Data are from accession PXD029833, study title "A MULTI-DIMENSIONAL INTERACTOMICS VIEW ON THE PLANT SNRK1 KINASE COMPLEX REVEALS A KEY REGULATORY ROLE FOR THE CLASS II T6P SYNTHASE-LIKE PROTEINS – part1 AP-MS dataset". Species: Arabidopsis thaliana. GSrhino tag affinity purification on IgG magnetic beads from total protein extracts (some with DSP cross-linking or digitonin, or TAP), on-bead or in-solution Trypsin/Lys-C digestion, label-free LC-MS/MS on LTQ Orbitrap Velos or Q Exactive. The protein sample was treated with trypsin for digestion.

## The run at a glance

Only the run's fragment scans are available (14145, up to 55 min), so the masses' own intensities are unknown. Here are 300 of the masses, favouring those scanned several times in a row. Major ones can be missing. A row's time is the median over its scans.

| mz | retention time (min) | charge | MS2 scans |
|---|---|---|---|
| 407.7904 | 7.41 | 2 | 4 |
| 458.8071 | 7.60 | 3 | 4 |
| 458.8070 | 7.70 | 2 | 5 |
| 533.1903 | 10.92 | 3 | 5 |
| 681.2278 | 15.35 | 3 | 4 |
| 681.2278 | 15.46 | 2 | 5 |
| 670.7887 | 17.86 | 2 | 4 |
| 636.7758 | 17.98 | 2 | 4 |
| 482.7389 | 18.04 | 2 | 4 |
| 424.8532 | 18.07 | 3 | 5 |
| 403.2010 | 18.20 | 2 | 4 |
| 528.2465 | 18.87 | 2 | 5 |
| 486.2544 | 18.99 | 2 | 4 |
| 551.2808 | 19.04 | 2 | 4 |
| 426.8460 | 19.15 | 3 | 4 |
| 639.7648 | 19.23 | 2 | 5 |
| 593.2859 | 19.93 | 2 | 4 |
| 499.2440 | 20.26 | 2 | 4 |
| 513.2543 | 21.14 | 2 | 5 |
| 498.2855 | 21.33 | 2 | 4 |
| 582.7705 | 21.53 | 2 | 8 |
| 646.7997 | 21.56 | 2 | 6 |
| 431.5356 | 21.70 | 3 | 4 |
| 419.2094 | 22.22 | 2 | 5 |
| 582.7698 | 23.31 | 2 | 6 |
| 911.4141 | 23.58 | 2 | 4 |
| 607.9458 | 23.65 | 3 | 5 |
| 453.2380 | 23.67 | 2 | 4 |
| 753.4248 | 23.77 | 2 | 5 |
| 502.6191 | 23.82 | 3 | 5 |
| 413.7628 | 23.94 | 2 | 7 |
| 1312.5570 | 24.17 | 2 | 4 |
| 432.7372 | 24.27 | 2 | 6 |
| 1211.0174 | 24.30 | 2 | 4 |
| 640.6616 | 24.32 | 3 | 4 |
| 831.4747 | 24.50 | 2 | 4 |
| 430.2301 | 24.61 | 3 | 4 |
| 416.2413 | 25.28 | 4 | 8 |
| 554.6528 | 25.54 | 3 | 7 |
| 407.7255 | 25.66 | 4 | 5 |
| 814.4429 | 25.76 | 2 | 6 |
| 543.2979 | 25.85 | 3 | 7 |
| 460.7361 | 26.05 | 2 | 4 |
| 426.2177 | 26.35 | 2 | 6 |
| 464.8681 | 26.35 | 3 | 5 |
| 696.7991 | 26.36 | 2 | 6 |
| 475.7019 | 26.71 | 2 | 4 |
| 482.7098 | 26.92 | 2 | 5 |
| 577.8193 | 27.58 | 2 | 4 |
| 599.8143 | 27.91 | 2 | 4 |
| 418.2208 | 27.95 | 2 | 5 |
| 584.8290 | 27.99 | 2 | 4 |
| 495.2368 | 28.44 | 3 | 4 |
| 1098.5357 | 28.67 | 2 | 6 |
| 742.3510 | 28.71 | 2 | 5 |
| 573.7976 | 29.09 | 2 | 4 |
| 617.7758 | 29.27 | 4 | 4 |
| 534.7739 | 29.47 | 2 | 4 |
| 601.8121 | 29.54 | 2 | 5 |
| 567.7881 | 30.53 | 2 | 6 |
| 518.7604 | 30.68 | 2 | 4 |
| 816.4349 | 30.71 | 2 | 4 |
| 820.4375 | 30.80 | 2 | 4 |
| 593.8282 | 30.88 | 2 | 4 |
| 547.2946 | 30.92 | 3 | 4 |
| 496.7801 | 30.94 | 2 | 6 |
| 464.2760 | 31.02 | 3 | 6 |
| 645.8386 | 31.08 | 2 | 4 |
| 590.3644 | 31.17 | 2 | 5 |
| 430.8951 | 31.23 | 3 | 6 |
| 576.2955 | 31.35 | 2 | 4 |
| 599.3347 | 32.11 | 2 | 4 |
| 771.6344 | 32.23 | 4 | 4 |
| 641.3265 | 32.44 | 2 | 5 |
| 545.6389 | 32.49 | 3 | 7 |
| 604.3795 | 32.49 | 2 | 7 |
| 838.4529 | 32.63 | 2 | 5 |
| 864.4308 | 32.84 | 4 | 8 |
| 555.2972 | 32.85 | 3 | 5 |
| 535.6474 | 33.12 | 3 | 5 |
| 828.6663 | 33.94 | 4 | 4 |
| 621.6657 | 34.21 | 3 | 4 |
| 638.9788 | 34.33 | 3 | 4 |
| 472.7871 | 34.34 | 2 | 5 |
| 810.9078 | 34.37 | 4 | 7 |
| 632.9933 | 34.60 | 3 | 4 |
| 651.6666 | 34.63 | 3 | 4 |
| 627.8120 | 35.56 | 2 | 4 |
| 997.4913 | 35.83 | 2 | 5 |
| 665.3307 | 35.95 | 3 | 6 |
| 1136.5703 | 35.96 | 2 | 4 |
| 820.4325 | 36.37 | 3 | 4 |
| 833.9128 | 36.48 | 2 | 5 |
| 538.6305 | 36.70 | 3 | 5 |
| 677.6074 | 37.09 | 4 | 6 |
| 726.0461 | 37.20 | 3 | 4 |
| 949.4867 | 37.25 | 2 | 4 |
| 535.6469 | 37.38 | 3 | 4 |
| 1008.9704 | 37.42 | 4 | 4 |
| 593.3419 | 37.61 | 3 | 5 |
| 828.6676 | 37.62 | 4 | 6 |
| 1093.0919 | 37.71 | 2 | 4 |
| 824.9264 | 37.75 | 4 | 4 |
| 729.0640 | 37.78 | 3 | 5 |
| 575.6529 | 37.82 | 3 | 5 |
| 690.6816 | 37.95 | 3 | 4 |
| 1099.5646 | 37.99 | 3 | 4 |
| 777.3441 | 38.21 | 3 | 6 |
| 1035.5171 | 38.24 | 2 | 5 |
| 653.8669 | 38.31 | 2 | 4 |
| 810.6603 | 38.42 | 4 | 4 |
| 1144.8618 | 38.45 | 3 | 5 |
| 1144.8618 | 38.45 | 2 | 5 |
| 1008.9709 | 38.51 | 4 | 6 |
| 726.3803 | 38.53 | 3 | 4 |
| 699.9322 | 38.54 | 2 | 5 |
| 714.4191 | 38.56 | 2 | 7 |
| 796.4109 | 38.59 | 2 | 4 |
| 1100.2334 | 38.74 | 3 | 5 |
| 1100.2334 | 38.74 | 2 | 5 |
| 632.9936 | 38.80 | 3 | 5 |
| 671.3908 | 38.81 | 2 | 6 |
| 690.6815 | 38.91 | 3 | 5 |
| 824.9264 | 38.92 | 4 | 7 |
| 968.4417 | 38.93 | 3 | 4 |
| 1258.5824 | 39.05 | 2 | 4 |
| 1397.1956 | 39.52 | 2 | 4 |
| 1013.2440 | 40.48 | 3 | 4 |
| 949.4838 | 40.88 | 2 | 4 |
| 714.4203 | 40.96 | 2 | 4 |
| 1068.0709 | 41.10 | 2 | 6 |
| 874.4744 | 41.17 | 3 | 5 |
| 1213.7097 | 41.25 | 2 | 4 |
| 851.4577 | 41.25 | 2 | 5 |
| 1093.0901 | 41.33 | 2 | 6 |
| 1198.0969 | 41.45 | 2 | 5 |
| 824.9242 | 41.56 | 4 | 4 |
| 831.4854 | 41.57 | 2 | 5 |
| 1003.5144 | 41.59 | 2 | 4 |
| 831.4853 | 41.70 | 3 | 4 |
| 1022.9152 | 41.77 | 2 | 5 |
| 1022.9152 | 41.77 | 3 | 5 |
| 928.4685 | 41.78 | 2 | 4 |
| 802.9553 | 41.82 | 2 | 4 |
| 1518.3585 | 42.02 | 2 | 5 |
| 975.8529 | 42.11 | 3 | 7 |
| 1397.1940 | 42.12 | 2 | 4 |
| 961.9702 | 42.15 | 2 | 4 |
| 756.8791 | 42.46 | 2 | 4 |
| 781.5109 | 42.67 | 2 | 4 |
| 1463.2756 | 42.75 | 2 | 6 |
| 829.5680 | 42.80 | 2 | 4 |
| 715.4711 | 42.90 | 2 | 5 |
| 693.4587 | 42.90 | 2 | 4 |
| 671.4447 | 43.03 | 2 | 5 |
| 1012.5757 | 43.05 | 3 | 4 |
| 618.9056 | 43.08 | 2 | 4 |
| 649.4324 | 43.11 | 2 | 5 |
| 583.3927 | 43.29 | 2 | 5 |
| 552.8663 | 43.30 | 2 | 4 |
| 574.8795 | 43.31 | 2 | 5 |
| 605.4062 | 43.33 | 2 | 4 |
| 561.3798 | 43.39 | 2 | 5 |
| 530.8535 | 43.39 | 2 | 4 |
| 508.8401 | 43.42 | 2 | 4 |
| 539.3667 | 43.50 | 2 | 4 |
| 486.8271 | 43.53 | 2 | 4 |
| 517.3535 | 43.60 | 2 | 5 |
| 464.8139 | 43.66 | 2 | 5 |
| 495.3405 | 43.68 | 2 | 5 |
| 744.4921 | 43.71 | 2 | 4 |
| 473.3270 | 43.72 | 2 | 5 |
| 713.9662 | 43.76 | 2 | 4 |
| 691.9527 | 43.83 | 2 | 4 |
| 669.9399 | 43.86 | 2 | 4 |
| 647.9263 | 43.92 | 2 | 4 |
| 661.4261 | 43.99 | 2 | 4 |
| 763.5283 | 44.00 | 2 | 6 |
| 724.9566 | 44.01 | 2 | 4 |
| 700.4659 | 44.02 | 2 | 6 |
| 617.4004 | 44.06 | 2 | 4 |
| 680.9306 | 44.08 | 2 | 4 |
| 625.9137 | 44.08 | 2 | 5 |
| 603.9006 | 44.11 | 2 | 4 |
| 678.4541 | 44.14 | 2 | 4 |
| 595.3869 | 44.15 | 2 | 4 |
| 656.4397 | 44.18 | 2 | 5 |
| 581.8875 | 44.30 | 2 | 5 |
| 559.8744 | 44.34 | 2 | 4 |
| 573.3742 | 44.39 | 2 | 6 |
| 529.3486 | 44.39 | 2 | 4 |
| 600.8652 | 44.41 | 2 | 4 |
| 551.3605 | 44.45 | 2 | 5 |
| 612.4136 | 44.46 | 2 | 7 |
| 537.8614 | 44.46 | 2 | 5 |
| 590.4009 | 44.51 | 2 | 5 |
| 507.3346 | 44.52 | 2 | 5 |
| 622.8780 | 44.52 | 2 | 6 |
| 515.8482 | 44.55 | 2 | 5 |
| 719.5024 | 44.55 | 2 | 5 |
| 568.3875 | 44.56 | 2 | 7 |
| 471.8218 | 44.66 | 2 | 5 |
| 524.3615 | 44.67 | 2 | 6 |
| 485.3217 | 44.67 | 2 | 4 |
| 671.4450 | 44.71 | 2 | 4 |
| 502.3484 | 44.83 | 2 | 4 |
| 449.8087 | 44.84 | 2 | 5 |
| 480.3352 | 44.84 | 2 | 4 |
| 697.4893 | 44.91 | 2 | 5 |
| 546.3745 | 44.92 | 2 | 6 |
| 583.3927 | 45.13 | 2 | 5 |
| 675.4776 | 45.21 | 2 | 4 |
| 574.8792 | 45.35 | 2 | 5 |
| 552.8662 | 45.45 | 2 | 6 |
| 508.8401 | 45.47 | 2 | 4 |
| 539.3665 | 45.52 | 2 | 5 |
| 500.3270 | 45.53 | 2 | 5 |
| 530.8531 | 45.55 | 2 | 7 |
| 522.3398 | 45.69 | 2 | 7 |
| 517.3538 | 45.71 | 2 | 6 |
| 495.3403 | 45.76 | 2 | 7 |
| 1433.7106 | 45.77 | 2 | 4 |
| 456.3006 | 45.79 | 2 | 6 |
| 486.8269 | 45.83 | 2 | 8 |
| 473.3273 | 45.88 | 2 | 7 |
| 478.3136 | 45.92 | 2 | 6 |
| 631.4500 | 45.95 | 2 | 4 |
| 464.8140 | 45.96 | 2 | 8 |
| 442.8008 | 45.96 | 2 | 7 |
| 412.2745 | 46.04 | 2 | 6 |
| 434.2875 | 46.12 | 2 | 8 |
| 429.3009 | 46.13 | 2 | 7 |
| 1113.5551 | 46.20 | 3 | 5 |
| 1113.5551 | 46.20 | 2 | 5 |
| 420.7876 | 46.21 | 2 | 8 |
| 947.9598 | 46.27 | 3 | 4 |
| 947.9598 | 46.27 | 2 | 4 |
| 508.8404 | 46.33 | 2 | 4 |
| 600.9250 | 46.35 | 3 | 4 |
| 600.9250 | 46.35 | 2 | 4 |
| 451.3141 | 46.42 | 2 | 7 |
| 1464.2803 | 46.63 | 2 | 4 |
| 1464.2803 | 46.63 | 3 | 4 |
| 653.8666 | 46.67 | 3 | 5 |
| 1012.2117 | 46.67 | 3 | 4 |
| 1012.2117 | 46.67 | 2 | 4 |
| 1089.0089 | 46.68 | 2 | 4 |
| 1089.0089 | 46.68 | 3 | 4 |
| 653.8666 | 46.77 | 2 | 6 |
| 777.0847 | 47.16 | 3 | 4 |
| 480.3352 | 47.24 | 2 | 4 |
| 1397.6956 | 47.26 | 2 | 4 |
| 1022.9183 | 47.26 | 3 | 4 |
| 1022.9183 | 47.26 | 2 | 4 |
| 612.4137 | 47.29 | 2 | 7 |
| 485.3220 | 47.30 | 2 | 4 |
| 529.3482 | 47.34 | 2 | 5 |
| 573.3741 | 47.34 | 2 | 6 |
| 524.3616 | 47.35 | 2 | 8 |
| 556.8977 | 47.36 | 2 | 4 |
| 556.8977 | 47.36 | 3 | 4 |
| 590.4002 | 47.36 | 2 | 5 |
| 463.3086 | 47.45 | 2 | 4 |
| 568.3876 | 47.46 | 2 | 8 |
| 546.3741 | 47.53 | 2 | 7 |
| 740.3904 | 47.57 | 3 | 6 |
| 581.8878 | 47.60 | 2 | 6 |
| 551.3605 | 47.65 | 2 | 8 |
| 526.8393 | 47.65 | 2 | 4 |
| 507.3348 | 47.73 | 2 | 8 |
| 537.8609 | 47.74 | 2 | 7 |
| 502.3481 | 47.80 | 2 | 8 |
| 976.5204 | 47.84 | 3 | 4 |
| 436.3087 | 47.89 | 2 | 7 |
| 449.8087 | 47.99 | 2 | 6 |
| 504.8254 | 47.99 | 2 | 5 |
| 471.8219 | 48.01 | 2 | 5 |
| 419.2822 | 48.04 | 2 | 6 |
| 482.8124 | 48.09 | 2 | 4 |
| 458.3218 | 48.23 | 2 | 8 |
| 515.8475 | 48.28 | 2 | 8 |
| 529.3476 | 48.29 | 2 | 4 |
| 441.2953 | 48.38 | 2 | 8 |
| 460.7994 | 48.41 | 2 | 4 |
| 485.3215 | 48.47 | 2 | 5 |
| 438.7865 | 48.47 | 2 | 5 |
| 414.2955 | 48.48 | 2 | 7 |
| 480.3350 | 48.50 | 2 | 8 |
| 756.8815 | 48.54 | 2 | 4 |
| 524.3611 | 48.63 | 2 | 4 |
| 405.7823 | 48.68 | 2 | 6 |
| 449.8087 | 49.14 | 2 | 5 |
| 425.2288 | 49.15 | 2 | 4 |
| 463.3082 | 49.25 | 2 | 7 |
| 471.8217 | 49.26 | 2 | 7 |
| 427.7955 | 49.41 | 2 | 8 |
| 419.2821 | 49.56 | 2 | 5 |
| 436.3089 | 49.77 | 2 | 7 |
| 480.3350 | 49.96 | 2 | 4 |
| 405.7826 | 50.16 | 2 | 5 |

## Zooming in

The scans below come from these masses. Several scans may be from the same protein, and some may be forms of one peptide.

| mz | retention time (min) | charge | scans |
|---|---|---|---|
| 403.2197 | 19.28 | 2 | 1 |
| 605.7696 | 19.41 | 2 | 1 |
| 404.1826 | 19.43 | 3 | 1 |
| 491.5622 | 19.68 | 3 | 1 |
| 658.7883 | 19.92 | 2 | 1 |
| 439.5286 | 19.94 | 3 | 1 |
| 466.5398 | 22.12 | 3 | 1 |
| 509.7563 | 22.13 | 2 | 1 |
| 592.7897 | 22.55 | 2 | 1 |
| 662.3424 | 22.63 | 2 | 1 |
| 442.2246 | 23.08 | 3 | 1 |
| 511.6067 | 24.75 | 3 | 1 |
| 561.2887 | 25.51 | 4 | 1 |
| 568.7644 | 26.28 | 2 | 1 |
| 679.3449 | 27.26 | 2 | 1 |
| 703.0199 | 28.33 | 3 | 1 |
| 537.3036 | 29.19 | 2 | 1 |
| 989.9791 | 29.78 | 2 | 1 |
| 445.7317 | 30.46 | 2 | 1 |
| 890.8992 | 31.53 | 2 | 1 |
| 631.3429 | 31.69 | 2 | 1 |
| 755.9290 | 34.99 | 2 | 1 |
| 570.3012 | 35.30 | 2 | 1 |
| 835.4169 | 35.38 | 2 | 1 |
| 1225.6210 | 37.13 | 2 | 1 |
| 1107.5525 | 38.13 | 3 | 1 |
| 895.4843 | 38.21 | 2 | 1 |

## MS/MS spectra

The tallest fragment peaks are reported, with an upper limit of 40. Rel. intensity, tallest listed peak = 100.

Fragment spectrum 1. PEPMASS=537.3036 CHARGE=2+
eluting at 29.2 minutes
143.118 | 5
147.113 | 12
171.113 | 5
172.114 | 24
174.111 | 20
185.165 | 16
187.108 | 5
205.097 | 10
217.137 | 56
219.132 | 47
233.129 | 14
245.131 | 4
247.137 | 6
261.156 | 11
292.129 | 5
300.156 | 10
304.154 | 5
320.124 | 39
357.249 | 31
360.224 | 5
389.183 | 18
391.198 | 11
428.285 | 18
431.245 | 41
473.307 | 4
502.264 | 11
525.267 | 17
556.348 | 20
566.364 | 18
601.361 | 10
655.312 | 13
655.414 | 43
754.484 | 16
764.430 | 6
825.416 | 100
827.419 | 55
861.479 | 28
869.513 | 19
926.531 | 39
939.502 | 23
Call: FGDVVQAPLK [secure]
Protein: Uncharacterized protein (At2g45520, A0A178VWY9)
Peak assignments: 147.11 = y1 | 205.10 = b2 | 292.13 = a3 | 320.12 = b3 | 357.25 = y3 | 428.29 = y4 | 556.35 = y5 | 655.41 = y6 | 754.48 = y7 | 869.51 = y8 | 926.53 = y9

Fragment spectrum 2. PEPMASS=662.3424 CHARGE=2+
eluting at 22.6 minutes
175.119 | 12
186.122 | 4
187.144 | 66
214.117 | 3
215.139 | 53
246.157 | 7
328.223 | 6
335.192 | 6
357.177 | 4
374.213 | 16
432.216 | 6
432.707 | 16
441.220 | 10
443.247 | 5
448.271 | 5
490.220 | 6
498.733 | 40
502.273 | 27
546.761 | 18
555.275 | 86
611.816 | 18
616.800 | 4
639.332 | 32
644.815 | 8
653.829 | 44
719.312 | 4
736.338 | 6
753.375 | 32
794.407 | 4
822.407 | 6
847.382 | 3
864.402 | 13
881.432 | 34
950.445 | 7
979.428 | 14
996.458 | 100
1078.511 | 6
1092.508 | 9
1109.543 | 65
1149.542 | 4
Call: TLIDQNHQQAR [secure]
Protein: ESP1 (AXX17_At1g68120, A0A178W8Y4)
Peak assignments: 175.12 = y1 | 187.14 = a2 | 215.14 = b2 | 246.16 = y2 | 328.22 = b3 | 357.18 = internal-IDQ | 374.21 = y3 | 432.71 = y7-NH3 2+ | 441.22 = y7 2+ | 443.25 = b4 | 490.22 = y8-NH3 2+ | 498.73 = y8 2+ | 502.27 = y4 | 546.76 = y9-NH3 2+ | 555.28 = y9 2+ | 611.82 = y10 2+ | 639.33 = y5 | 653.83 = p-NH3 2+ | 753.38 = y6 | 822.41 = b7 | 864.40 = y7-NH3 | 881.43 = y7 | 979.43 = y8-NH3 | 996.46 = y8 | 1092.51 = y9-NH3 | 1109.54 = y9

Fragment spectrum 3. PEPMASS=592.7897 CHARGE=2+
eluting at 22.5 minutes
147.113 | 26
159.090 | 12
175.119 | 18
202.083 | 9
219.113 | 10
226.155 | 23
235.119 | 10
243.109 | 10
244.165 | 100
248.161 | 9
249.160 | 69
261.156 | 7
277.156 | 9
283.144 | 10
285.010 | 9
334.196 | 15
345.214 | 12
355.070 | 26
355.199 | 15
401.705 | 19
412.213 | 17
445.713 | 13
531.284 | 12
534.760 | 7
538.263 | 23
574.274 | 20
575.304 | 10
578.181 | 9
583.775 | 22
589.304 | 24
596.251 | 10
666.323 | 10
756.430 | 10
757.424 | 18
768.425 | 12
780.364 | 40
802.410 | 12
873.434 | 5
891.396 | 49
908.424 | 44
Call: YLQNQGGYNK [secure]
Protein: F2J6.13 protein (F2J6.13, Q9MA68)
Peak assignments: 147.11 = y1 | 243.11 = internal-QGG | 249.16 = a2 | 261.16 = y2 | 277.16 = b2 | 538.26 = y5 | 666.32 = y6 | 780.36 = y7 | 891.40 = y8-NH3 | 908.42 = y8

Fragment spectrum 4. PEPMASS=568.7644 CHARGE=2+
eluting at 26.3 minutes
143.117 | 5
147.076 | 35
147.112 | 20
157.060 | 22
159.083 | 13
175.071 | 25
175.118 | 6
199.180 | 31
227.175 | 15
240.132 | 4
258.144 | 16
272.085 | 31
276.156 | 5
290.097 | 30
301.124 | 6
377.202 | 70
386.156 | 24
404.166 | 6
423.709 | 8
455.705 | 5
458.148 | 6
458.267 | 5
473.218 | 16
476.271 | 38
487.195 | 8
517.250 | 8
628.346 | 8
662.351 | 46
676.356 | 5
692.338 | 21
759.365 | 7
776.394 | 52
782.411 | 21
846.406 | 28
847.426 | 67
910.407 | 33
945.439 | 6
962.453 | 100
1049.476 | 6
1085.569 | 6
Call: not identified

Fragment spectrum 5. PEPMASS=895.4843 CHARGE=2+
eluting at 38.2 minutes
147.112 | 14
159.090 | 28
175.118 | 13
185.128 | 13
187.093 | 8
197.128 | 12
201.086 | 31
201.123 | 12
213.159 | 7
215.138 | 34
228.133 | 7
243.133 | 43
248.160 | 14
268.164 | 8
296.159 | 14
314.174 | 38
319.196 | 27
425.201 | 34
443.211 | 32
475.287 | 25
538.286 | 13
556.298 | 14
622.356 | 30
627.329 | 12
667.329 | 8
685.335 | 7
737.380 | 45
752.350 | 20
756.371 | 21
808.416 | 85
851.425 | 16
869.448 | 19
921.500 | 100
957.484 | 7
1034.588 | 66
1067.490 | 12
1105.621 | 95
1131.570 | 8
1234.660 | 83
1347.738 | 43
Call: ELAELEALLADFGVATK [secure]
Protein: Uncharacterized protein AT4g32610 (F4D11.190, O65538)
Peak assignments: 147.11 = y1 | 185.13 = internal-LA | 201.09 = internal-AE | 215.14 = a2 | 228.13 = internal-GVA | 243.13 = b2 | 248.16 = y2 | 296.16 = b3-H2O | 314.17 = b3 | 319.20 = y3 | 425.20 = b4-H2O | 443.21 = b4 | 475.29 = y5 | 538.29 = b5-H2O | 556.30 = b5 | 622.36 = y6 | 667.33 = b6-H2O | 685.34 = b6 | 737.38 = y7 | 756.37 = b7 | 808.42 = y8 | 869.45 = b8 | 921.50 = y9 | 1034.59 = y10 | 1105.62 = y11 | 1234.66 = y12 | 1347.74 = y13

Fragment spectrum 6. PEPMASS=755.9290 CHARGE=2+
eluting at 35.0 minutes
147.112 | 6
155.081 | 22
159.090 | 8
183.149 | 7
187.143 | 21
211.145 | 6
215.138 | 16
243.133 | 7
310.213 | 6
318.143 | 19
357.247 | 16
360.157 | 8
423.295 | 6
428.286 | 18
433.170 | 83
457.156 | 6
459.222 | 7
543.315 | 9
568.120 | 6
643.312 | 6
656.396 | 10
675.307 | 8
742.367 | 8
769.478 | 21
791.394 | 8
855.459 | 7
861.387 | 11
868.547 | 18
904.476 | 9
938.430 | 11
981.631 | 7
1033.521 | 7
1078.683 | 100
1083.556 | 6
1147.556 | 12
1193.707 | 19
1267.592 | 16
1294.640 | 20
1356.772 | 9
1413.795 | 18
Call: PGYDPIVLIDAPLK [secure]
Protein: Alpha,alpha-trehalose-phosphate synthase [UDP-forming] 6 (TPS6, Q94AH8)
Peak assignments: 147.11 = y1 | 155.08 = b2 | 183.15 = internal-PI-CO | 211.15 = internal-PI | 310.21 = internal-PIV | 318.14 = b3 | 357.25 = y3 | 423.30 = internal-PIVL | 428.29 = y4 | 433.17 = b4 | 543.32 = y5 | 643.31 = b6 | 656.40 = y6 | 742.37 = b7 | 769.48 = y7 | 855.46 = b8 | 868.55 = y8 | 981.63 = y9 | 1078.68 = y10 | 1083.56 = b10 | 1193.71 = y11 | 1356.77 = y12 | 1413.80 = y13

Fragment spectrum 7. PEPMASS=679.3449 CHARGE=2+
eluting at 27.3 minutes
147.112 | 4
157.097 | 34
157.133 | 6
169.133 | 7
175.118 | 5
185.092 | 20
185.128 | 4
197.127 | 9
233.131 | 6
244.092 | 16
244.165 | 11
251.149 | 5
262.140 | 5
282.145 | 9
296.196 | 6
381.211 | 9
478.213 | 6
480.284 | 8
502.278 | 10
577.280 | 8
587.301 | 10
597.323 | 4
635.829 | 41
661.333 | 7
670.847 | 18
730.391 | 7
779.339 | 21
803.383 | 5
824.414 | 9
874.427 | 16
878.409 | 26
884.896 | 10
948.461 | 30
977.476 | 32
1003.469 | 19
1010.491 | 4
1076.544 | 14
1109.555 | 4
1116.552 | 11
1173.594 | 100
Call: SPPVVVSDVSEDK [secure]
Protein: E3 ubiquitin ligase PQT3-like (At5g47430, B9DFV2)
Peak assignments: 147.11 = y1 | 157.10 = a2 | 169.13 = internal-PV-CO | 185.09 = b2 | 197.13 = internal-PV | 262.14 = y2 | 282.15 = b3 | 296.20 = internal-PVV | 381.21 = b4 | 478.21 = y4 | 480.28 = b5 | 577.28 = y5 | 587.30 = y11 2+ | 597.32 = internal-PVVVSD | 635.83 = y12 2+ | 779.34 = y7 | 878.41 = y8 | 977.48 = y9 | 1076.54 = y10 | 1173.59 = y11
Looks chimeric with: DQIEAEDAEIAR, charge 2, m/z 680.32; its peaks: 175.12 = y1 | 244.09 = b2 | 803.38 = y7 | 874.43 = y8 | 1003.47 = y9 | 1116.55 = y10

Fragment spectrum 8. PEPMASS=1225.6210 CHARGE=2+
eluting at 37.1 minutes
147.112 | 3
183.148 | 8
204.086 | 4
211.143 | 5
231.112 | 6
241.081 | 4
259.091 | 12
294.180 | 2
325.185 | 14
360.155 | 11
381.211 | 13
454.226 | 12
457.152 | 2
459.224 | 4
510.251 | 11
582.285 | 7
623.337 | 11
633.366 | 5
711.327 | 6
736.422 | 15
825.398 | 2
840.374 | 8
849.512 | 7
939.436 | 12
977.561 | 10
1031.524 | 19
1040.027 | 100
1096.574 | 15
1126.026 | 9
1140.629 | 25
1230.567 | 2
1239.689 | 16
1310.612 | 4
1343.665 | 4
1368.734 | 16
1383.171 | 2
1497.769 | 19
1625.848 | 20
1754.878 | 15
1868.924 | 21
Call: EEIPLNEQEEVYQILLESFK [secure]
Protein: Alpha,alpha-trehalose-phosphate synthase [UDP-forming] 6 (TPS6, Q94AH8)
Peak assignments: 147.11 = y1 | 183.15 = internal-IP-CO | 211.14 = internal-IP | 241.08 = b2-H2O | 259.09 = b2 | 294.18 = y2 | 325.19 = internal-PLN | 381.21 = y3 | 454.23 = internal-PLNE | 510.25 = y4 | 582.29 = internal-PLNEQ | 623.34 = y5 | 711.33 = internal-PLNEQE | 736.42 = y6 | 825.40 = b7 | 849.51 = y7 | 977.56 = y8 | 1031.52 = y17-NH3 2+ | 1040.03 = y17 2+ | 1096.57 = y18 2+ | 1140.63 = y9 | 1239.69 = y10 | 1310.61 = b11 | 1368.73 = y11 | 1497.77 = y12 | 1625.85 = y13 | 1754.88 = y14 | 1868.92 = y15

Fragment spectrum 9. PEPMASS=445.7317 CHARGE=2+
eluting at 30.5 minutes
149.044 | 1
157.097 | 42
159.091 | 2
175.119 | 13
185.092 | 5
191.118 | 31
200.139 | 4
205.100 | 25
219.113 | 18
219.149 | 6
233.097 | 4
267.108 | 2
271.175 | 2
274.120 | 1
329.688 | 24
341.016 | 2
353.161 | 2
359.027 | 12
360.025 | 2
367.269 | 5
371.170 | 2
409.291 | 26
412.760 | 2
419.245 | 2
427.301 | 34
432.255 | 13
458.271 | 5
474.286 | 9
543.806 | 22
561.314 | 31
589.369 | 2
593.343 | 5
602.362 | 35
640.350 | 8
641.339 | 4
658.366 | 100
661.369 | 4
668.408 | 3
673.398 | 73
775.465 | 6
Call: TMPSWIR [probable]
Protein: DEAD-box ATP-dependent RNA helicase 53, mitochondrial (RH53, Q9LUW5) (or a close relative)
Peak assignments: 159.09 = imm. W | 175.12 = y1 | 205.10 = a2 | 233.10 = b2 | 271.18 = y2-NH3 | 329.69 = y5 2+ | 353.16 = internal-PSW-H2O | 371.17 = internal-PSW | 474.29 = y3 | 561.31 = y4 | 640.35 = y5-H2O | 641.34 = y5-NH3 | 658.37 = y5

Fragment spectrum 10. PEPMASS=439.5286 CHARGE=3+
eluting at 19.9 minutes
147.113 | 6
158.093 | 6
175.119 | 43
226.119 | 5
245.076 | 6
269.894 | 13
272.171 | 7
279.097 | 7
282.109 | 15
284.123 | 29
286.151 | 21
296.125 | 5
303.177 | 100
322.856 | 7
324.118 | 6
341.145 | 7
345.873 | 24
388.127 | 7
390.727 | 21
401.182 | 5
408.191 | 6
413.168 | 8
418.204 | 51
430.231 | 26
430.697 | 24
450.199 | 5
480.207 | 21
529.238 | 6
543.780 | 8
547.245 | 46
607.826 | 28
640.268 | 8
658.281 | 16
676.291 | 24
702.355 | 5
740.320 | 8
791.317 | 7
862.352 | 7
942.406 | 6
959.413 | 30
Call: NDKPADEEDQR [secure]
Protein: Leukocyte receptor cluster-like protein (At4g16535, A0A1P8B457)
Peak assignments: 158.09 = y1-NH3 | 175.12 = y1 | 245.08 = internal-DE | 284.12 = internal-PAD | 286.15 = y2-NH3 | 303.18 = y2 | 341.15 = b3-NH3 | 401.18 = y3-NH3 | 413.17 = internal-PADE | 418.20 = y3 | 480.21 = y8 2+ | 529.24 = y4-H2O | 547.25 = y4 | 658.28 = y5-H2O | 676.29 = y5 | 791.32 = y6 | 862.35 = y7 | 959.41 = y8

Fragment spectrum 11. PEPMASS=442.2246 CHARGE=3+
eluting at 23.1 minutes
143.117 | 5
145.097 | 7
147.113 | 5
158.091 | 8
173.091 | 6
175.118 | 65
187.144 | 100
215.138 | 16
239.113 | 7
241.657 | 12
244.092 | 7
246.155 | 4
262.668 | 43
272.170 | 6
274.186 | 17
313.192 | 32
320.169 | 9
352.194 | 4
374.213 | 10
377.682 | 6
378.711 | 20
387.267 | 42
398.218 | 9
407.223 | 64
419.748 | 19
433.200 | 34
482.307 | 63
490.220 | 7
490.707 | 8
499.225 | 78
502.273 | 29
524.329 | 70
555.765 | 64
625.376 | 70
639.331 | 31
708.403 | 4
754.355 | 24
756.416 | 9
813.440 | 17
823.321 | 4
Against scan 2, the neutral mass is about 0.98 Da heavier. Recurring here: scan 2's b2, y1, y2, y3, y4 and y5. Shifted by that mass, divided by the ion's charge: scan 2's y6 to 754.36, y8 2+ to 499.23, y9 2+ to 555.77.
Call: TLIDQN[+0.9840]HQQAR [secure]
Protein: ESP1 (AXX17_At1g68120, A0A178W8Y4)
Peak assignments: 158.09 = y1-NH3 | 175.12 = y1 | 187.14 = a2 | 215.14 = b2 | 244.09 = internal-DQ | 246.16 = y2 | 320.17 = y5 2+ | 374.21 = y3 | 377.68 = y6 2+ | 433.20 = y7-NH3 2+ | 490.22 = y8-H2O 2+ | 490.71 = y8-NH3 2+ | 499.23 = y8 2+ | 502.27 = y4 | 555.77 = y9 2+ | 639.33 = y5 | 754.36 = y6

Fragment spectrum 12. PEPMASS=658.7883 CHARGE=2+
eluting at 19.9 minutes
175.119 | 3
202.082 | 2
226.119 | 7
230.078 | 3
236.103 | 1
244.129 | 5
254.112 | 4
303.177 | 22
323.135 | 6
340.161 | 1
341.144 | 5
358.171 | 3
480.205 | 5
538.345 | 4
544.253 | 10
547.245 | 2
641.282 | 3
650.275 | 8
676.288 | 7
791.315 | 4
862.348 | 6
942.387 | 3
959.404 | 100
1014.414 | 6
The same neutral mass as scan 10, at another charge and at about the same time. Recurring here: scan 10's y1, y2, y4, y5, y6, y7, y8 and y8 2+.
Call: NDKPADEEDQR [secure]
Protein: Leukocyte receptor cluster-like protein (At4g16535, A0A1P8B457)
Peak assignments: 175.12 = y1 | 202.08 = a2 | 230.08 = b2 | 244.13 = internal-DK | 303.18 = y2 | 340.16 = b3-H2O | 341.14 = b3-NH3 | 358.17 = b3 | 480.21 = y8 2+ | 544.25 = y9 2+ | 547.25 = y4 | 641.28 = b6 | 650.28 = p-NH3 2+ | 676.29 = y5 | 791.32 = y6 | 862.35 = y7 | 959.40 = y8

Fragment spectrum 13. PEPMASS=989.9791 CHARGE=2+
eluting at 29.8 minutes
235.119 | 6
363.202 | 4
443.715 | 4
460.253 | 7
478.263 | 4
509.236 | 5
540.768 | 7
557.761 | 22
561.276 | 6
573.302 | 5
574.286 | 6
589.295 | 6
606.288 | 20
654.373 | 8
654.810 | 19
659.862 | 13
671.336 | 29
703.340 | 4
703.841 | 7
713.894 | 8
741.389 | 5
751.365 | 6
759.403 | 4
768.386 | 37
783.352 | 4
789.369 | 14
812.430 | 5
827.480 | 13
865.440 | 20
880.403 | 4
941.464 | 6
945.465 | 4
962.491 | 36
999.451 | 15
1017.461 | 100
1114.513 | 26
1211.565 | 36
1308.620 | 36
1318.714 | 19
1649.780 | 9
Call: HPTPQPMPMPPPPPSVSAN [probable]
Protein: ESP1 (AXX17_At1g68120, A0A178W8Y4)
Peak assignments: 235.12 = b2 | 478.26 = internal-PPPSV | 509.24 = b9 2+ | 557.76 = b10 2+ | 561.28 = b5 | 573.30 = internal-PPPPPS | 574.29 = y6 | 606.29 = b11 2+ | 654.81 = b12 2+ | 671.34 = y7 | 703.34 = b13 2+ | 703.84 = b13 2+ iso1 | 751.37 = y8-NH3 | 768.39 = y8 | 789.37 = b7 | 865.44 = y9 | 945.47 = y10-NH3 | 962.49 = y10 | 999.45 = b9-H2O | 1017.46 = b9 | 1114.51 = b10 | 1211.57 = b11 | 1308.62 = b12

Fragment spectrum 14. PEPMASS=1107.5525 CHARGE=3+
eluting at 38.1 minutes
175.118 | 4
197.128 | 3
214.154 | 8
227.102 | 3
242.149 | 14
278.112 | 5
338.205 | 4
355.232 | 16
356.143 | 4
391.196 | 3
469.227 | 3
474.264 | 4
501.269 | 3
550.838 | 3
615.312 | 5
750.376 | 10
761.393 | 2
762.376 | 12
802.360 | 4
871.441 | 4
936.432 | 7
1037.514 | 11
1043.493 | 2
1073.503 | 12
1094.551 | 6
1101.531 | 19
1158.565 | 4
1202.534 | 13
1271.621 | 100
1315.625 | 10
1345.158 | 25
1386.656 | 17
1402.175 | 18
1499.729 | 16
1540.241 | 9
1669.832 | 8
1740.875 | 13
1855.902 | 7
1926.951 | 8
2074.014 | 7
Call: QLIYNFPEELFADAGILAIEHADFEGIER [secure]
Protein: T-complex protein 1 subunit beta (CCT2, Q940P8)
Peak assignments: 175.12 = y1 | 214.15 = a2 | 227.10 = internal-PE | 242.15 = b2 | 278.11 = internal-YN | 338.21 = b3-NH3 | 355.23 = b3 | 356.14 = internal-PEE | 391.20 = internal-IYN | 469.23 = internal-PEEL | 474.26 = y4 | 501.27 = b4-NH3 | 615.31 = b5-NH3 | 750.38 = y6 | 761.39 = b6-H2O | 762.38 = b6-NH3 | 936.43 = y8 | 1037.51 = y19 2+ | 1073.50 = y9 | 1101.53 = p-H2O 3+ | 1158.57 = y21 2+ | 1202.53 = y10 | 1271.62 = y23 2+ | 1315.63 = y11 | 1345.16 = y24 2+ | 1386.66 = y12 | 1402.18 = y25 2+ | 1499.73 = y13 | 1540.24 = y27 2+ | 1669.83 = y15 | 1740.88 = y16 | 1855.90 = y17 | 1926.95 = y18 | 2074.01 = y19

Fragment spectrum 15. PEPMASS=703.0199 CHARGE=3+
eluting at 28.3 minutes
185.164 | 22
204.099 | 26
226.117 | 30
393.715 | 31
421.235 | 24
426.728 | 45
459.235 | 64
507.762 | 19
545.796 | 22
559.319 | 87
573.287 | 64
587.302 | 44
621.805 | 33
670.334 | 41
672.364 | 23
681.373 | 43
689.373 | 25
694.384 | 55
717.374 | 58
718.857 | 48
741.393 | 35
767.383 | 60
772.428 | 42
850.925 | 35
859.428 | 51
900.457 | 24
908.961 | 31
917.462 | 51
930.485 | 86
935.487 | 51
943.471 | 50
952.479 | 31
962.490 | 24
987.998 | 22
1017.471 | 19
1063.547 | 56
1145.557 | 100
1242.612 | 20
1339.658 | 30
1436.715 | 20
Against scan 13, this peptide measures about 128.09 Da heavier. Shared peaks include that scan's y10. Moved by the same mass, divided by the ion's charge: scan 13's b5 to 689.37 (b6 here), b7 to 917.46 (b8 here), b9 to 1145.56 (b10 here), b9 2+ to 573.29 (b10 2+ here), b10 to 1242.61 (b11 here).
Call: KHPTPQPMPMPPPPPSVSAN [secure]
Protein: ESP1 (AXX17_At1g68120, A0A178W8Y4)
Peak assignments: 204.10 = y2 | 226.12 = internal-PQ | 393.72 = b7 2+ | 459.24 = b8 2+ | 507.76 = b9 2+ | 573.29 = b10 2+ | 621.81 = b11 2+ | 670.33 = b12 2+ | 689.37 = b6 | 718.86 = b13 2+ | 767.38 = b14 2+ | 859.43 = b16 2+ | 908.96 = b17 2+ | 917.46 = b8 | 943.47 = b18-H2O 2+ | 952.48 = b18 2+ | 962.49 = y10 | 988.00 = b19 2+ | 1145.56 = b10 | 1242.61 = b11 | 1339.66 = b12 | 1436.72 = b13

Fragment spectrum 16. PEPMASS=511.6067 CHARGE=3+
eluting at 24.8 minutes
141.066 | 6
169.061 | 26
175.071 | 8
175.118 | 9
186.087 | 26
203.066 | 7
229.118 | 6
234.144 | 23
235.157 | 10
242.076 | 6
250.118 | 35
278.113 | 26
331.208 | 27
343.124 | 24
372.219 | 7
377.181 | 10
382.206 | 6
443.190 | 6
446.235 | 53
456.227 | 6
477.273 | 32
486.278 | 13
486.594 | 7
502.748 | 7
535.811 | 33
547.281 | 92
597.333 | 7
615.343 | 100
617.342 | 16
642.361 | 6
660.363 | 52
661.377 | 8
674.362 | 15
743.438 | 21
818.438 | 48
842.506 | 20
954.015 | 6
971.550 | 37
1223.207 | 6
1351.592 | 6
Call: GQNYVEVKPQGVSK [secure]
Protein: Alpha,alpha-trehalose-phosphate synthase [UDP-forming] 6 (TPS6, Q94AH8)
Peak assignments: 169.06 = b2-NH3 | 186.09 = b2 | 229.12 = internal-VE | 234.14 = y2 | 250.12 = internal-NY-CO | 278.11 = internal-NY | 372.22 = y7 2+ | 377.18 = internal-NYV | 382.21 = internal-PQGV | 477.27 = y9-H2O 2+ | 486.28 = y9 2+ | 535.81 = y10 2+ | 597.33 = y6-H2O | 615.34 = y6 | 617.34 = y11 2+ | 674.36 = y12 2+ | 743.44 = y7 | 842.51 = y8 | 971.55 = y9

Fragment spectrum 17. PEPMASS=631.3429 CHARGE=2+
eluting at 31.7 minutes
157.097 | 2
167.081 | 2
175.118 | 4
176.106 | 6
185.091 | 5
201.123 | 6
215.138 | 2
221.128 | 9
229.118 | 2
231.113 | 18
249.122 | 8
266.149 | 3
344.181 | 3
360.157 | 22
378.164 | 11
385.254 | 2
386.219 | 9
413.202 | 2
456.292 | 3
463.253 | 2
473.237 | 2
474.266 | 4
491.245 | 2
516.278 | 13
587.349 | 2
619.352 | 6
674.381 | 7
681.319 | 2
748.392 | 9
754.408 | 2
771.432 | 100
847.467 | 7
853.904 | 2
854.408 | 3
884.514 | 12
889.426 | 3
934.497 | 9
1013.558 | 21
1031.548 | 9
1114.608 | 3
Call: FTELPSIAVER [secure]
Protein: DEAD-box ATP-dependent RNA helicase 53, mitochondrial (RH53, Q9LUW5)
Peak assignments: 157.10 = internal-PS-CO | 167.08 = internal-PS-H2O | 175.12 = y1 | 185.09 = internal-PS | 201.12 = internal-SI | 221.13 = a2 | 229.12 = internal-VE | 231.11 = b2-H2O | 249.12 = b2 | 344.18 = internal-TEL | 360.16 = b3-H2O | 378.16 = b3 | 386.22 = y7 2+ | 463.25 = a4 | 473.24 = b4-H2O | 474.27 = y4 | 491.25 = b4 | 587.35 = y5 | 674.38 = y6 | 754.41 = y7-NH3 | 771.43 = y7 | 884.51 = y8 | 1013.56 = y9 | 1114.61 = y10

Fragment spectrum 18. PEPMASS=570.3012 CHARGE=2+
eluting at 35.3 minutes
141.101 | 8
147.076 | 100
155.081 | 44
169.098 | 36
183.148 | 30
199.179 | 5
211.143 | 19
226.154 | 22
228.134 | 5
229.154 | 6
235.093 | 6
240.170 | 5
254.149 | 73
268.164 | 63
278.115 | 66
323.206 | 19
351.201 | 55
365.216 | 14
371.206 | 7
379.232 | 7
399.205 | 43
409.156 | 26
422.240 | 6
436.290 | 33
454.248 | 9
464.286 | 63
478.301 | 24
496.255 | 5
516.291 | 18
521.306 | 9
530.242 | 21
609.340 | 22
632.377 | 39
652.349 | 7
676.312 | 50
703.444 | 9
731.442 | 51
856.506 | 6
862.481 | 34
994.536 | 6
Call: PGVPIPAVMMQ [secure]
Protein: Uncharacterized protein (At2g45520, A0A178VWY9)
Peak assignments: 141.10 = internal-PA-CO | 147.08 = y1 | 155.08 = b2 | 169.10 = internal-PA | 183.15 = internal-PI-CO | 211.14 = internal-PI | 226.15 = a3 | 254.15 = b3 | 268.16 = internal-PAV | 278.12 = y2 | 323.21 = a4 | 351.20 = b4 | 379.23 = internal-PIPA | 399.21 = internal-PAVM | 409.16 = y3 | 436.29 = a5 | 464.29 = b5 | 478.30 = internal-PIPAV | 530.24 = internal-PAVMM | 609.34 = internal-PIPAVM | 632.38 = b7 | 676.31 = y6 | 703.44 = a8 | 731.44 = b8 | 862.48 = b9

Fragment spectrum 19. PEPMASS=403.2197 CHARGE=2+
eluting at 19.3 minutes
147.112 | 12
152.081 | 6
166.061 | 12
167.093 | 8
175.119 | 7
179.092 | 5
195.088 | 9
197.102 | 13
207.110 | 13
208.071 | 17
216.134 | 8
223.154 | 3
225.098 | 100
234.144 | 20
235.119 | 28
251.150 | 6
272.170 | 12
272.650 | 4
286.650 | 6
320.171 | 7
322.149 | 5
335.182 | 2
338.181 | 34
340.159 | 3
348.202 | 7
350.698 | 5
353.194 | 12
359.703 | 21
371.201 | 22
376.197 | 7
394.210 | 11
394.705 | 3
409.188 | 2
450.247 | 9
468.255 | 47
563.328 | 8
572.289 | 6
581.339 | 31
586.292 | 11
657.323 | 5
Call: SHLPHSK [secure]
Protein: Protein PAF1 homolog (VIP2, F4HQA1)
Peak assignments: 147.11 = y1 | 197.10 = a2 | 216.13 = y2-H2O | 223.15 = internal-HL-CO | 225.10 = b2 | 234.14 = y2 | 235.12 = internal-PH | 251.15 = internal-HL | 286.65 = b5 2+ | 320.17 = b3-H2O | 322.15 = internal-PHS | 338.18 = b3 | 348.20 = internal-HLP | 350.70 = y6-H2O 2+ | 353.19 = y3-H2O | 359.70 = y6 2+ | 371.20 = y3 | 394.21 = p-H2O 2+ | 394.71 = p-NH3 2+ | 450.25 = y4-H2O | 468.26 = y4 | 563.33 = y5-H2O | 572.29 = b5 | 581.34 = y5

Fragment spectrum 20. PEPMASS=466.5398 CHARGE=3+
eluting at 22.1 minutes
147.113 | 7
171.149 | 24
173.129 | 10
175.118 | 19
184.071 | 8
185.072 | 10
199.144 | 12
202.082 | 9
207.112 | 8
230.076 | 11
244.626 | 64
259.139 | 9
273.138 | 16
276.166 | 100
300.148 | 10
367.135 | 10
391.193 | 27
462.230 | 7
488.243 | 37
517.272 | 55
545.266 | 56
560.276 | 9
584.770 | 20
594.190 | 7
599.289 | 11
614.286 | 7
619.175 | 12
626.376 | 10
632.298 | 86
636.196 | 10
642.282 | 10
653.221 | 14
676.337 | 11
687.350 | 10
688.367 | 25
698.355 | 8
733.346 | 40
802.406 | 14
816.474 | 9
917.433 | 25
Call: NDGGHN[+0.9840]GISGPDTR [secure]
Protein: RRM domain-containing protein (AN1_LOCUS1429, A0A654EBF5)
Peak assignments: 175.12 = y1 | 202.08 = a2 | 230.08 = b2 | 244.63 = y4 2+ | 259.14 = y2-NH3 | 273.14 = y5 2+ | 276.17 = y2 | 367.14 = internal-DGGH | 391.19 = y3 | 488.24 = y4 | 545.27 = y5 | 584.77 = y12 2+ | 614.29 = y6-H2O | 632.30 = y6 | 636.20 = b7-NH3 | 642.28 = y13 2+ | 653.22 = b7 | 802.41 = y8 | 917.43 = y9

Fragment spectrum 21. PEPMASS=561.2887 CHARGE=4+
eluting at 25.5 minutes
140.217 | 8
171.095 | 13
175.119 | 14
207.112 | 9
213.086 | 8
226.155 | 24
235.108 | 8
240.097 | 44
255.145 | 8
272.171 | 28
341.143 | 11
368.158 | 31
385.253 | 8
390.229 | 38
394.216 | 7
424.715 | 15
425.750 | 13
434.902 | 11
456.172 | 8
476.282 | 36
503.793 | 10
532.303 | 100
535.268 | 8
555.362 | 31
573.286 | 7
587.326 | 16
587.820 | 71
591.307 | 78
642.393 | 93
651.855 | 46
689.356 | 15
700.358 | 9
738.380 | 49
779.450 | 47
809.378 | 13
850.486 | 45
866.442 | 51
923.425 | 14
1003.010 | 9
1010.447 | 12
Call: PKPDQDGANQQGGVAHSGLLPR [secure]
Protein: Zinc finger CCCH domain-containing protein 4 (At1g07360, Q9LNV5)
Peak assignments: 175.12 = y1 | 213.09 = internal-PD | 226.16 = b2 | 255.15 = y2-NH3 | 272.17 = y2 | 341.14 = internal-PDQ | 385.25 = y3 | 390.23 = y7 2+ | 425.75 = y8 2+ | 456.17 = internal-PDQD | 503.79 = y10 2+ | 532.30 = y11 2+ | 555.36 = y5 | 587.33 = y12-H2O 2+ | 587.82 = y12-NH3 2+ | 642.39 = y6 | 651.86 = y13-NH3 2+ | 779.45 = y7 | 809.38 = b8 | 850.49 = y8 | 923.43 = b9

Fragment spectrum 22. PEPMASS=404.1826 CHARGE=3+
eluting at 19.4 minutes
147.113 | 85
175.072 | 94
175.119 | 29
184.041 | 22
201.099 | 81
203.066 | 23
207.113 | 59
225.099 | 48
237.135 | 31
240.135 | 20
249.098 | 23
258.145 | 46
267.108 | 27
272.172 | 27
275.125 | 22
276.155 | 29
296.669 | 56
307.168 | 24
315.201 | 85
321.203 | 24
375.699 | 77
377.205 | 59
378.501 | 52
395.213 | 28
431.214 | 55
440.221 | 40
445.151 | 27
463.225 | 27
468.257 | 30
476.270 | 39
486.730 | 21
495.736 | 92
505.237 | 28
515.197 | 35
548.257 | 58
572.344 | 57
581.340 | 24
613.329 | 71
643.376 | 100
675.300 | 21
Call: DSEEHHVTEK [secure]
Protein: CBL-interacting serine/threonine-protein kinase 26 (CIPK26, Q84VQ3)
Peak assignments: 147.11 = y1 | 175.07 = a2 | 203.07 = b2 | 237.14 = internal-HV | 249.10 = internal-EH-H2O | 258.15 = y2-H2O | 267.11 = internal-EH | 275.13 = internal-HH | 276.16 = y2 | 307.17 = y5 2+ | 375.70 = y6 2+ | 377.21 = y3 | 431.21 = y7-H2O 2+ | 440.22 = y7 2+ | 476.27 = y4 | 495.74 = y8-H2O 2+ | 548.26 = y9 2+ | 613.33 = y5

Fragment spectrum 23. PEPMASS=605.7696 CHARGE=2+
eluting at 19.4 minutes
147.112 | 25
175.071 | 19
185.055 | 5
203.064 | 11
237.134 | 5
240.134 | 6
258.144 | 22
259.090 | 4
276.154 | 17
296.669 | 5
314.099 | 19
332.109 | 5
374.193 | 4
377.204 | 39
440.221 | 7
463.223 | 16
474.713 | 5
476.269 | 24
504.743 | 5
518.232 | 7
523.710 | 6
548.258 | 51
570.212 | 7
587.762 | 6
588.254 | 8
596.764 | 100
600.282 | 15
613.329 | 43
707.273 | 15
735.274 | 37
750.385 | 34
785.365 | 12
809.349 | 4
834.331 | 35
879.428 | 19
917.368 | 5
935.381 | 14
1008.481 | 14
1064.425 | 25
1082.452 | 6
The same neutral mass as scan 22, in a different charge state and at about the same time. Shared peaks include that scan's b2, y1, y2, y3, y4, y5, y7 2+ and y9 2+.
Call: DSEEHHVTEK [secure]
Protein: CBL-interacting serine/threonine-protein kinase 26 (CIPK26, Q84VQ3)
Peak assignments: 147.11 = y1 | 175.07 = a2 | 185.06 = b2-H2O | 203.06 = b2 | 237.13 = internal-HV | 258.14 = y2-H2O | 259.09 = internal-EE | 276.15 = y2 | 314.10 = b3-H2O | 332.11 = b3 | 374.19 = internal-HHV | 377.20 = y3 | 440.22 = y7 2+ | 476.27 = y4 | 504.74 = y8 2+ | 523.71 = b9-H2O 2+ | 548.26 = y9 2+ | 596.76 = p-H2O 2+ | 613.33 = y5 | 707.27 = a6 | 735.27 = b6 | 750.39 = y6 | 834.33 = b7 | 879.43 = y7 | 917.37 = b8-H2O | 935.38 = b8 | 1008.48 = y8 | 1064.43 = b9

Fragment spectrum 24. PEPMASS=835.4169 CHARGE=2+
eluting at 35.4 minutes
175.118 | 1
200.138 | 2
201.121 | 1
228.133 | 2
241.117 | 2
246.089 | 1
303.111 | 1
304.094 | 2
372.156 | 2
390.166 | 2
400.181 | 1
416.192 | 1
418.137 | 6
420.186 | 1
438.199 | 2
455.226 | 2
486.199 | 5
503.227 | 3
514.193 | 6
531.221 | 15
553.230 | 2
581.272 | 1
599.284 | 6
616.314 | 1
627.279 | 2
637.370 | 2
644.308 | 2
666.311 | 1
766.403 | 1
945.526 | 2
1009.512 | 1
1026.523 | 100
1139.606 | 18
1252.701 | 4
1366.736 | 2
Call: DGMNLIPYEYIVSR [secure]
Protein: Alpha,alpha-trehalose-phosphate synthase [UDP-forming] 6 (TPS6, Q94AH8)
Peak assignments: 175.12 = y1 | 200.14 = internal-NL-CO | 228.13 = internal-NL | 246.09 = internal-MN | 303.11 = internal-GMN | 304.09 = b3 | 372.16 = internal-PYE-H2O | 390.17 = internal-PYE | 416.19 = internal-GMNL | 418.14 = b4 | 503.23 = a5 | 514.19 = b5-NH3 | 531.22 = b5 | 553.23 = internal-PYEY | 616.31 = a6 | 627.28 = b6-NH3 | 637.37 = y5 | 644.31 = b6 | 666.31 = internal-PYEYI | 766.40 = y6 | 1009.51 = y8-NH3 | 1026.52 = y8 | 1139.61 = y9 | 1252.70 = y10 | 1366.74 = y11

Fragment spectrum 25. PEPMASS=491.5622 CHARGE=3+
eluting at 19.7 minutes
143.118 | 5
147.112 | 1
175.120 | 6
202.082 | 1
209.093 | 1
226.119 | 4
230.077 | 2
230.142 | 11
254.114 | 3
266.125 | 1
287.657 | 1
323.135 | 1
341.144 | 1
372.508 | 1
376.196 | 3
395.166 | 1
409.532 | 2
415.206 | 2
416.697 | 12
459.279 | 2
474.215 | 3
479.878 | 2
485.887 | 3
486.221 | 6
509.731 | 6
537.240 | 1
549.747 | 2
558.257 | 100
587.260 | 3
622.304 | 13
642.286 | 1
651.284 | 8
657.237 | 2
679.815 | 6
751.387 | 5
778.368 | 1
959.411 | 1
Relative to scan 10, the neutral mass is about 156.10 Da heavier. Shared peaks include that scan's y1. Shifted by that mass, divided by the ion's charge: scan 10's y2 to 459.28 (y3 here), y8 2+ to 558.26 (y9 2+ here).
Call: NDKPADEEDQRR [secure]
Protein: Leukocyte receptor cluster-like protein (At4g16535, A0A1P8B457)
Peak assignments: 175.12 = y1 | 202.08 = a2 | 230.08 = b2 | 230.14 = y3 2+ | 287.66 = y4 2+ | 341.14 = b3-NH3 | 372.51 = y9 3+ | 415.21 = y10 3+ | 416.70 = y6 2+ | 459.28 = y3 | 474.22 = y7 2+ | 485.89 = p-NH3 3+ | 509.73 = y8 2+ | 549.75 = y9-NH3 2+ | 558.26 = y9 2+ | 622.30 = y10 2+ | 657.24 = internal-PADEED | 679.82 = y11 2+

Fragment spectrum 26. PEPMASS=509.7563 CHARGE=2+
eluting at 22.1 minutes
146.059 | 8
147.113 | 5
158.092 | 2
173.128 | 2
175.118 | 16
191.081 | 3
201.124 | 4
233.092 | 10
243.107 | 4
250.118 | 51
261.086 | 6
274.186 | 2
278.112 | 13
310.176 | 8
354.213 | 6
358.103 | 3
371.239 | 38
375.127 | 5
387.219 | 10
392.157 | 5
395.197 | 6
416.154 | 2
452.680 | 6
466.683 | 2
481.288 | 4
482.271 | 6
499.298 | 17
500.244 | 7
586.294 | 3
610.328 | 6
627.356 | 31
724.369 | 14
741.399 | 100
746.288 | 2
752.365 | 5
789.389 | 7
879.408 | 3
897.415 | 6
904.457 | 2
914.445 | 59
Call: NYNQQPVR [secure]
Protein: Uncharacterized protein AT4g32610 (F4D11.190, O65538)
Peak assignments: 158.09 = y1-NH3 | 175.12 = y1 | 243.11 = internal-NQ | 250.12 = a2 | 261.09 = b2-NH3 | 274.19 = y2 | 278.11 = b2 | 354.21 = y3-NH3 | 371.24 = y3 | 375.13 = b3-NH3 | 392.16 = b3 | 481.29 = y4-H2O | 482.27 = y4-NH3 | 499.30 = y4 | 610.33 = y5-NH3 | 627.36 = y5 | 724.37 = y6-NH3 | 741.40 = y6 | 904.46 = y7

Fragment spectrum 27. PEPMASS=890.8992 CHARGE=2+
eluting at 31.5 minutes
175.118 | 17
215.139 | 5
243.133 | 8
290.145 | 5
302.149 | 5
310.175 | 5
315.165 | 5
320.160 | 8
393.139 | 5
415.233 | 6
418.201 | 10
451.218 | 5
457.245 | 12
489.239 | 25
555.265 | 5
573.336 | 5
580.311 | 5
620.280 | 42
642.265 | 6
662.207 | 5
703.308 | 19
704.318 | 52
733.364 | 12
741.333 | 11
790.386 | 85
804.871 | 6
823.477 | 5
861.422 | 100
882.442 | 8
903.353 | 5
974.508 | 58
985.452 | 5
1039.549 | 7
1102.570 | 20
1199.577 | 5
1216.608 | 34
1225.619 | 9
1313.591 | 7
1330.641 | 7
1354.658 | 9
Call: GDYN[+0.9840]NNQLAGLMAQDR [probable]
Protein: ESP1 (AXX17_At1g68120, A0A178W8Y4)
Peak assignments: 175.12 = y1 | 290.15 = y2 | 393.14 = internal-YN[+0.9840]N | 418.20 = y3 | 489.24 = y4 | 620.28 = y5 | 662.21 = b6-NH3 | 733.36 = y6 | 790.39 = y7 | 804.87 = y14 2+ | 861.42 = y8 | 903.35 = b8-NH3 | 974.51 = y9 | 1102.57 = y10 | 1199.58 = y11-NH3 | 1216.61 = y11 | 1330.64 = y12

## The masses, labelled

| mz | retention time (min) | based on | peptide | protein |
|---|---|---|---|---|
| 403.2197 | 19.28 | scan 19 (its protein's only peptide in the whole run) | SHLPHSK | VIP2 (rests on one peptide) |
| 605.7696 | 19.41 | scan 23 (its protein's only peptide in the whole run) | DSEEHHVTEK | CIPK26 (rests on one peptide) |
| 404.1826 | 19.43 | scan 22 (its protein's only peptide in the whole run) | DSEEHHVTEK | CIPK26 (rests on one peptide) |
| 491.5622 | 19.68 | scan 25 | NDKPADEEDQRR | Leukocyte receptor cluster-like protein (A0A1P8B457) |
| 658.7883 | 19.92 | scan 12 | NDKPADEEDQR | Leukocyte receptor cluster-like protein (A0A1P8B457) |
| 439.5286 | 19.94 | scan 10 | NDKPADEEDQR | Leukocyte receptor cluster-like protein (A0A1P8B457) |
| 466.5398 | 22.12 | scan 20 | NDGGHN[+0.9840]GISGPDTR | RRM domain-containing protein (A0A654EBF5) |
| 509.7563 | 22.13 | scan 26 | NYNQQPVR | F4D11.190 |
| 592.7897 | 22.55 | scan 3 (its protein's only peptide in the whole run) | YLQNQGGYNK | F2J6.13 (rests on one peptide) |
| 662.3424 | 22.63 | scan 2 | TLIDQNHQQAR | ESP1 (A0A178W8Y4) |
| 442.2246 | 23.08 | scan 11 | TLIDQN[+0.9840]HQQAR | ESP1 (A0A178W8Y4) |
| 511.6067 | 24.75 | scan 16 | GQNYVEVKPQGVSK | TPS6 |
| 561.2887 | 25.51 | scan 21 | PKPDQDGANQQGGVAHSGLLPR | At1g07360 |
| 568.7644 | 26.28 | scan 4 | unlabelled | - |
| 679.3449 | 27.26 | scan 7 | SPPVVVSDVSEDK | At5g47430 |
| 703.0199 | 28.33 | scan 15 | KHPTPQPMPMPPPPPSVSAN | ESP1 (A0A178W8Y4) |
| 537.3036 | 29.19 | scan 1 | FGDVVQAPLK | Uncharacterized protein (A0A178VWY9) |
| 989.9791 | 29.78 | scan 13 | HPTPQPMPMPPPPPSVSAN | ESP1 (A0A178W8Y4) |
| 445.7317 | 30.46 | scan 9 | TMPSWIR | RH53 (or a close relative) |
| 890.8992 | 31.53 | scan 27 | GDYN[+0.9840]NNQLAGLMAQDR | ESP1 (A0A178W8Y4) |
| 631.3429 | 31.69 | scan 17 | FTELPSIAVER | RH53 |
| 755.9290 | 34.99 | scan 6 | PGYDPIVLIDAPLK | TPS6 |
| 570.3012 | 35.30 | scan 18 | PGVPIPAVMMQ | Uncharacterized protein (A0A178VWY9) |
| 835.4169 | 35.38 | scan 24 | DGMNLIPYEYIVSR | TPS6 |
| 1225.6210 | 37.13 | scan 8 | EEIPLNEQEEVYQILLESFK | TPS6 |
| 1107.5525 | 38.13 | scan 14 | QLIYNFPEELFADAGILAIEHADFEGIER | CCT2 |
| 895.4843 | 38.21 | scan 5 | ELAELEALLADFGVATK | F4D11.190 |

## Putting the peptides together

- Scans 1 and 18: 2 peptides of Uncharacterized protein (At2g45520, A0A178VWY9). These scans cover residues 149-158 and 195-205 of its 205 residues.
- Scans 2, 11, 13, 15 and 27: 4 peptides of ESP1 (AXX17_At1g68120, A0A178W8Y4). These scans cover residues 33-43, 124-143 and 291-306 of its 388 residues.
- Scans 5 and 26: 2 peptides of Uncharacterized protein AT4g32610 (F4D11.190, O65538). These scans cover residues 170-186 and 308-315 of its 557 residues.
- Scans 6, 8, 16 and 24: 4 peptides of Alpha,alpha-trehalose-phosphate synthase [UDP-forming] 6 (TPS6, Q94AH8). These scans cover residues 120-139, 417-430, 451-464 and 756-769 of its 860 residues.
- Scans 9 and 17: 2 peptides of DEAD-box ATP-dependent RNA helicase 53, mitochondrial (RH53, Q9LUW5). These scans cover residues 290-296 and 471-481 of its 616 residues. 1 of the peptides could also come from a close relative.
- Scans 10, 12 and 25: 2 peptides of Leukocyte receptor cluster-like protein (At4g16535, A0A1P8B457). These scans cover residues 123-134 of its 252 residues.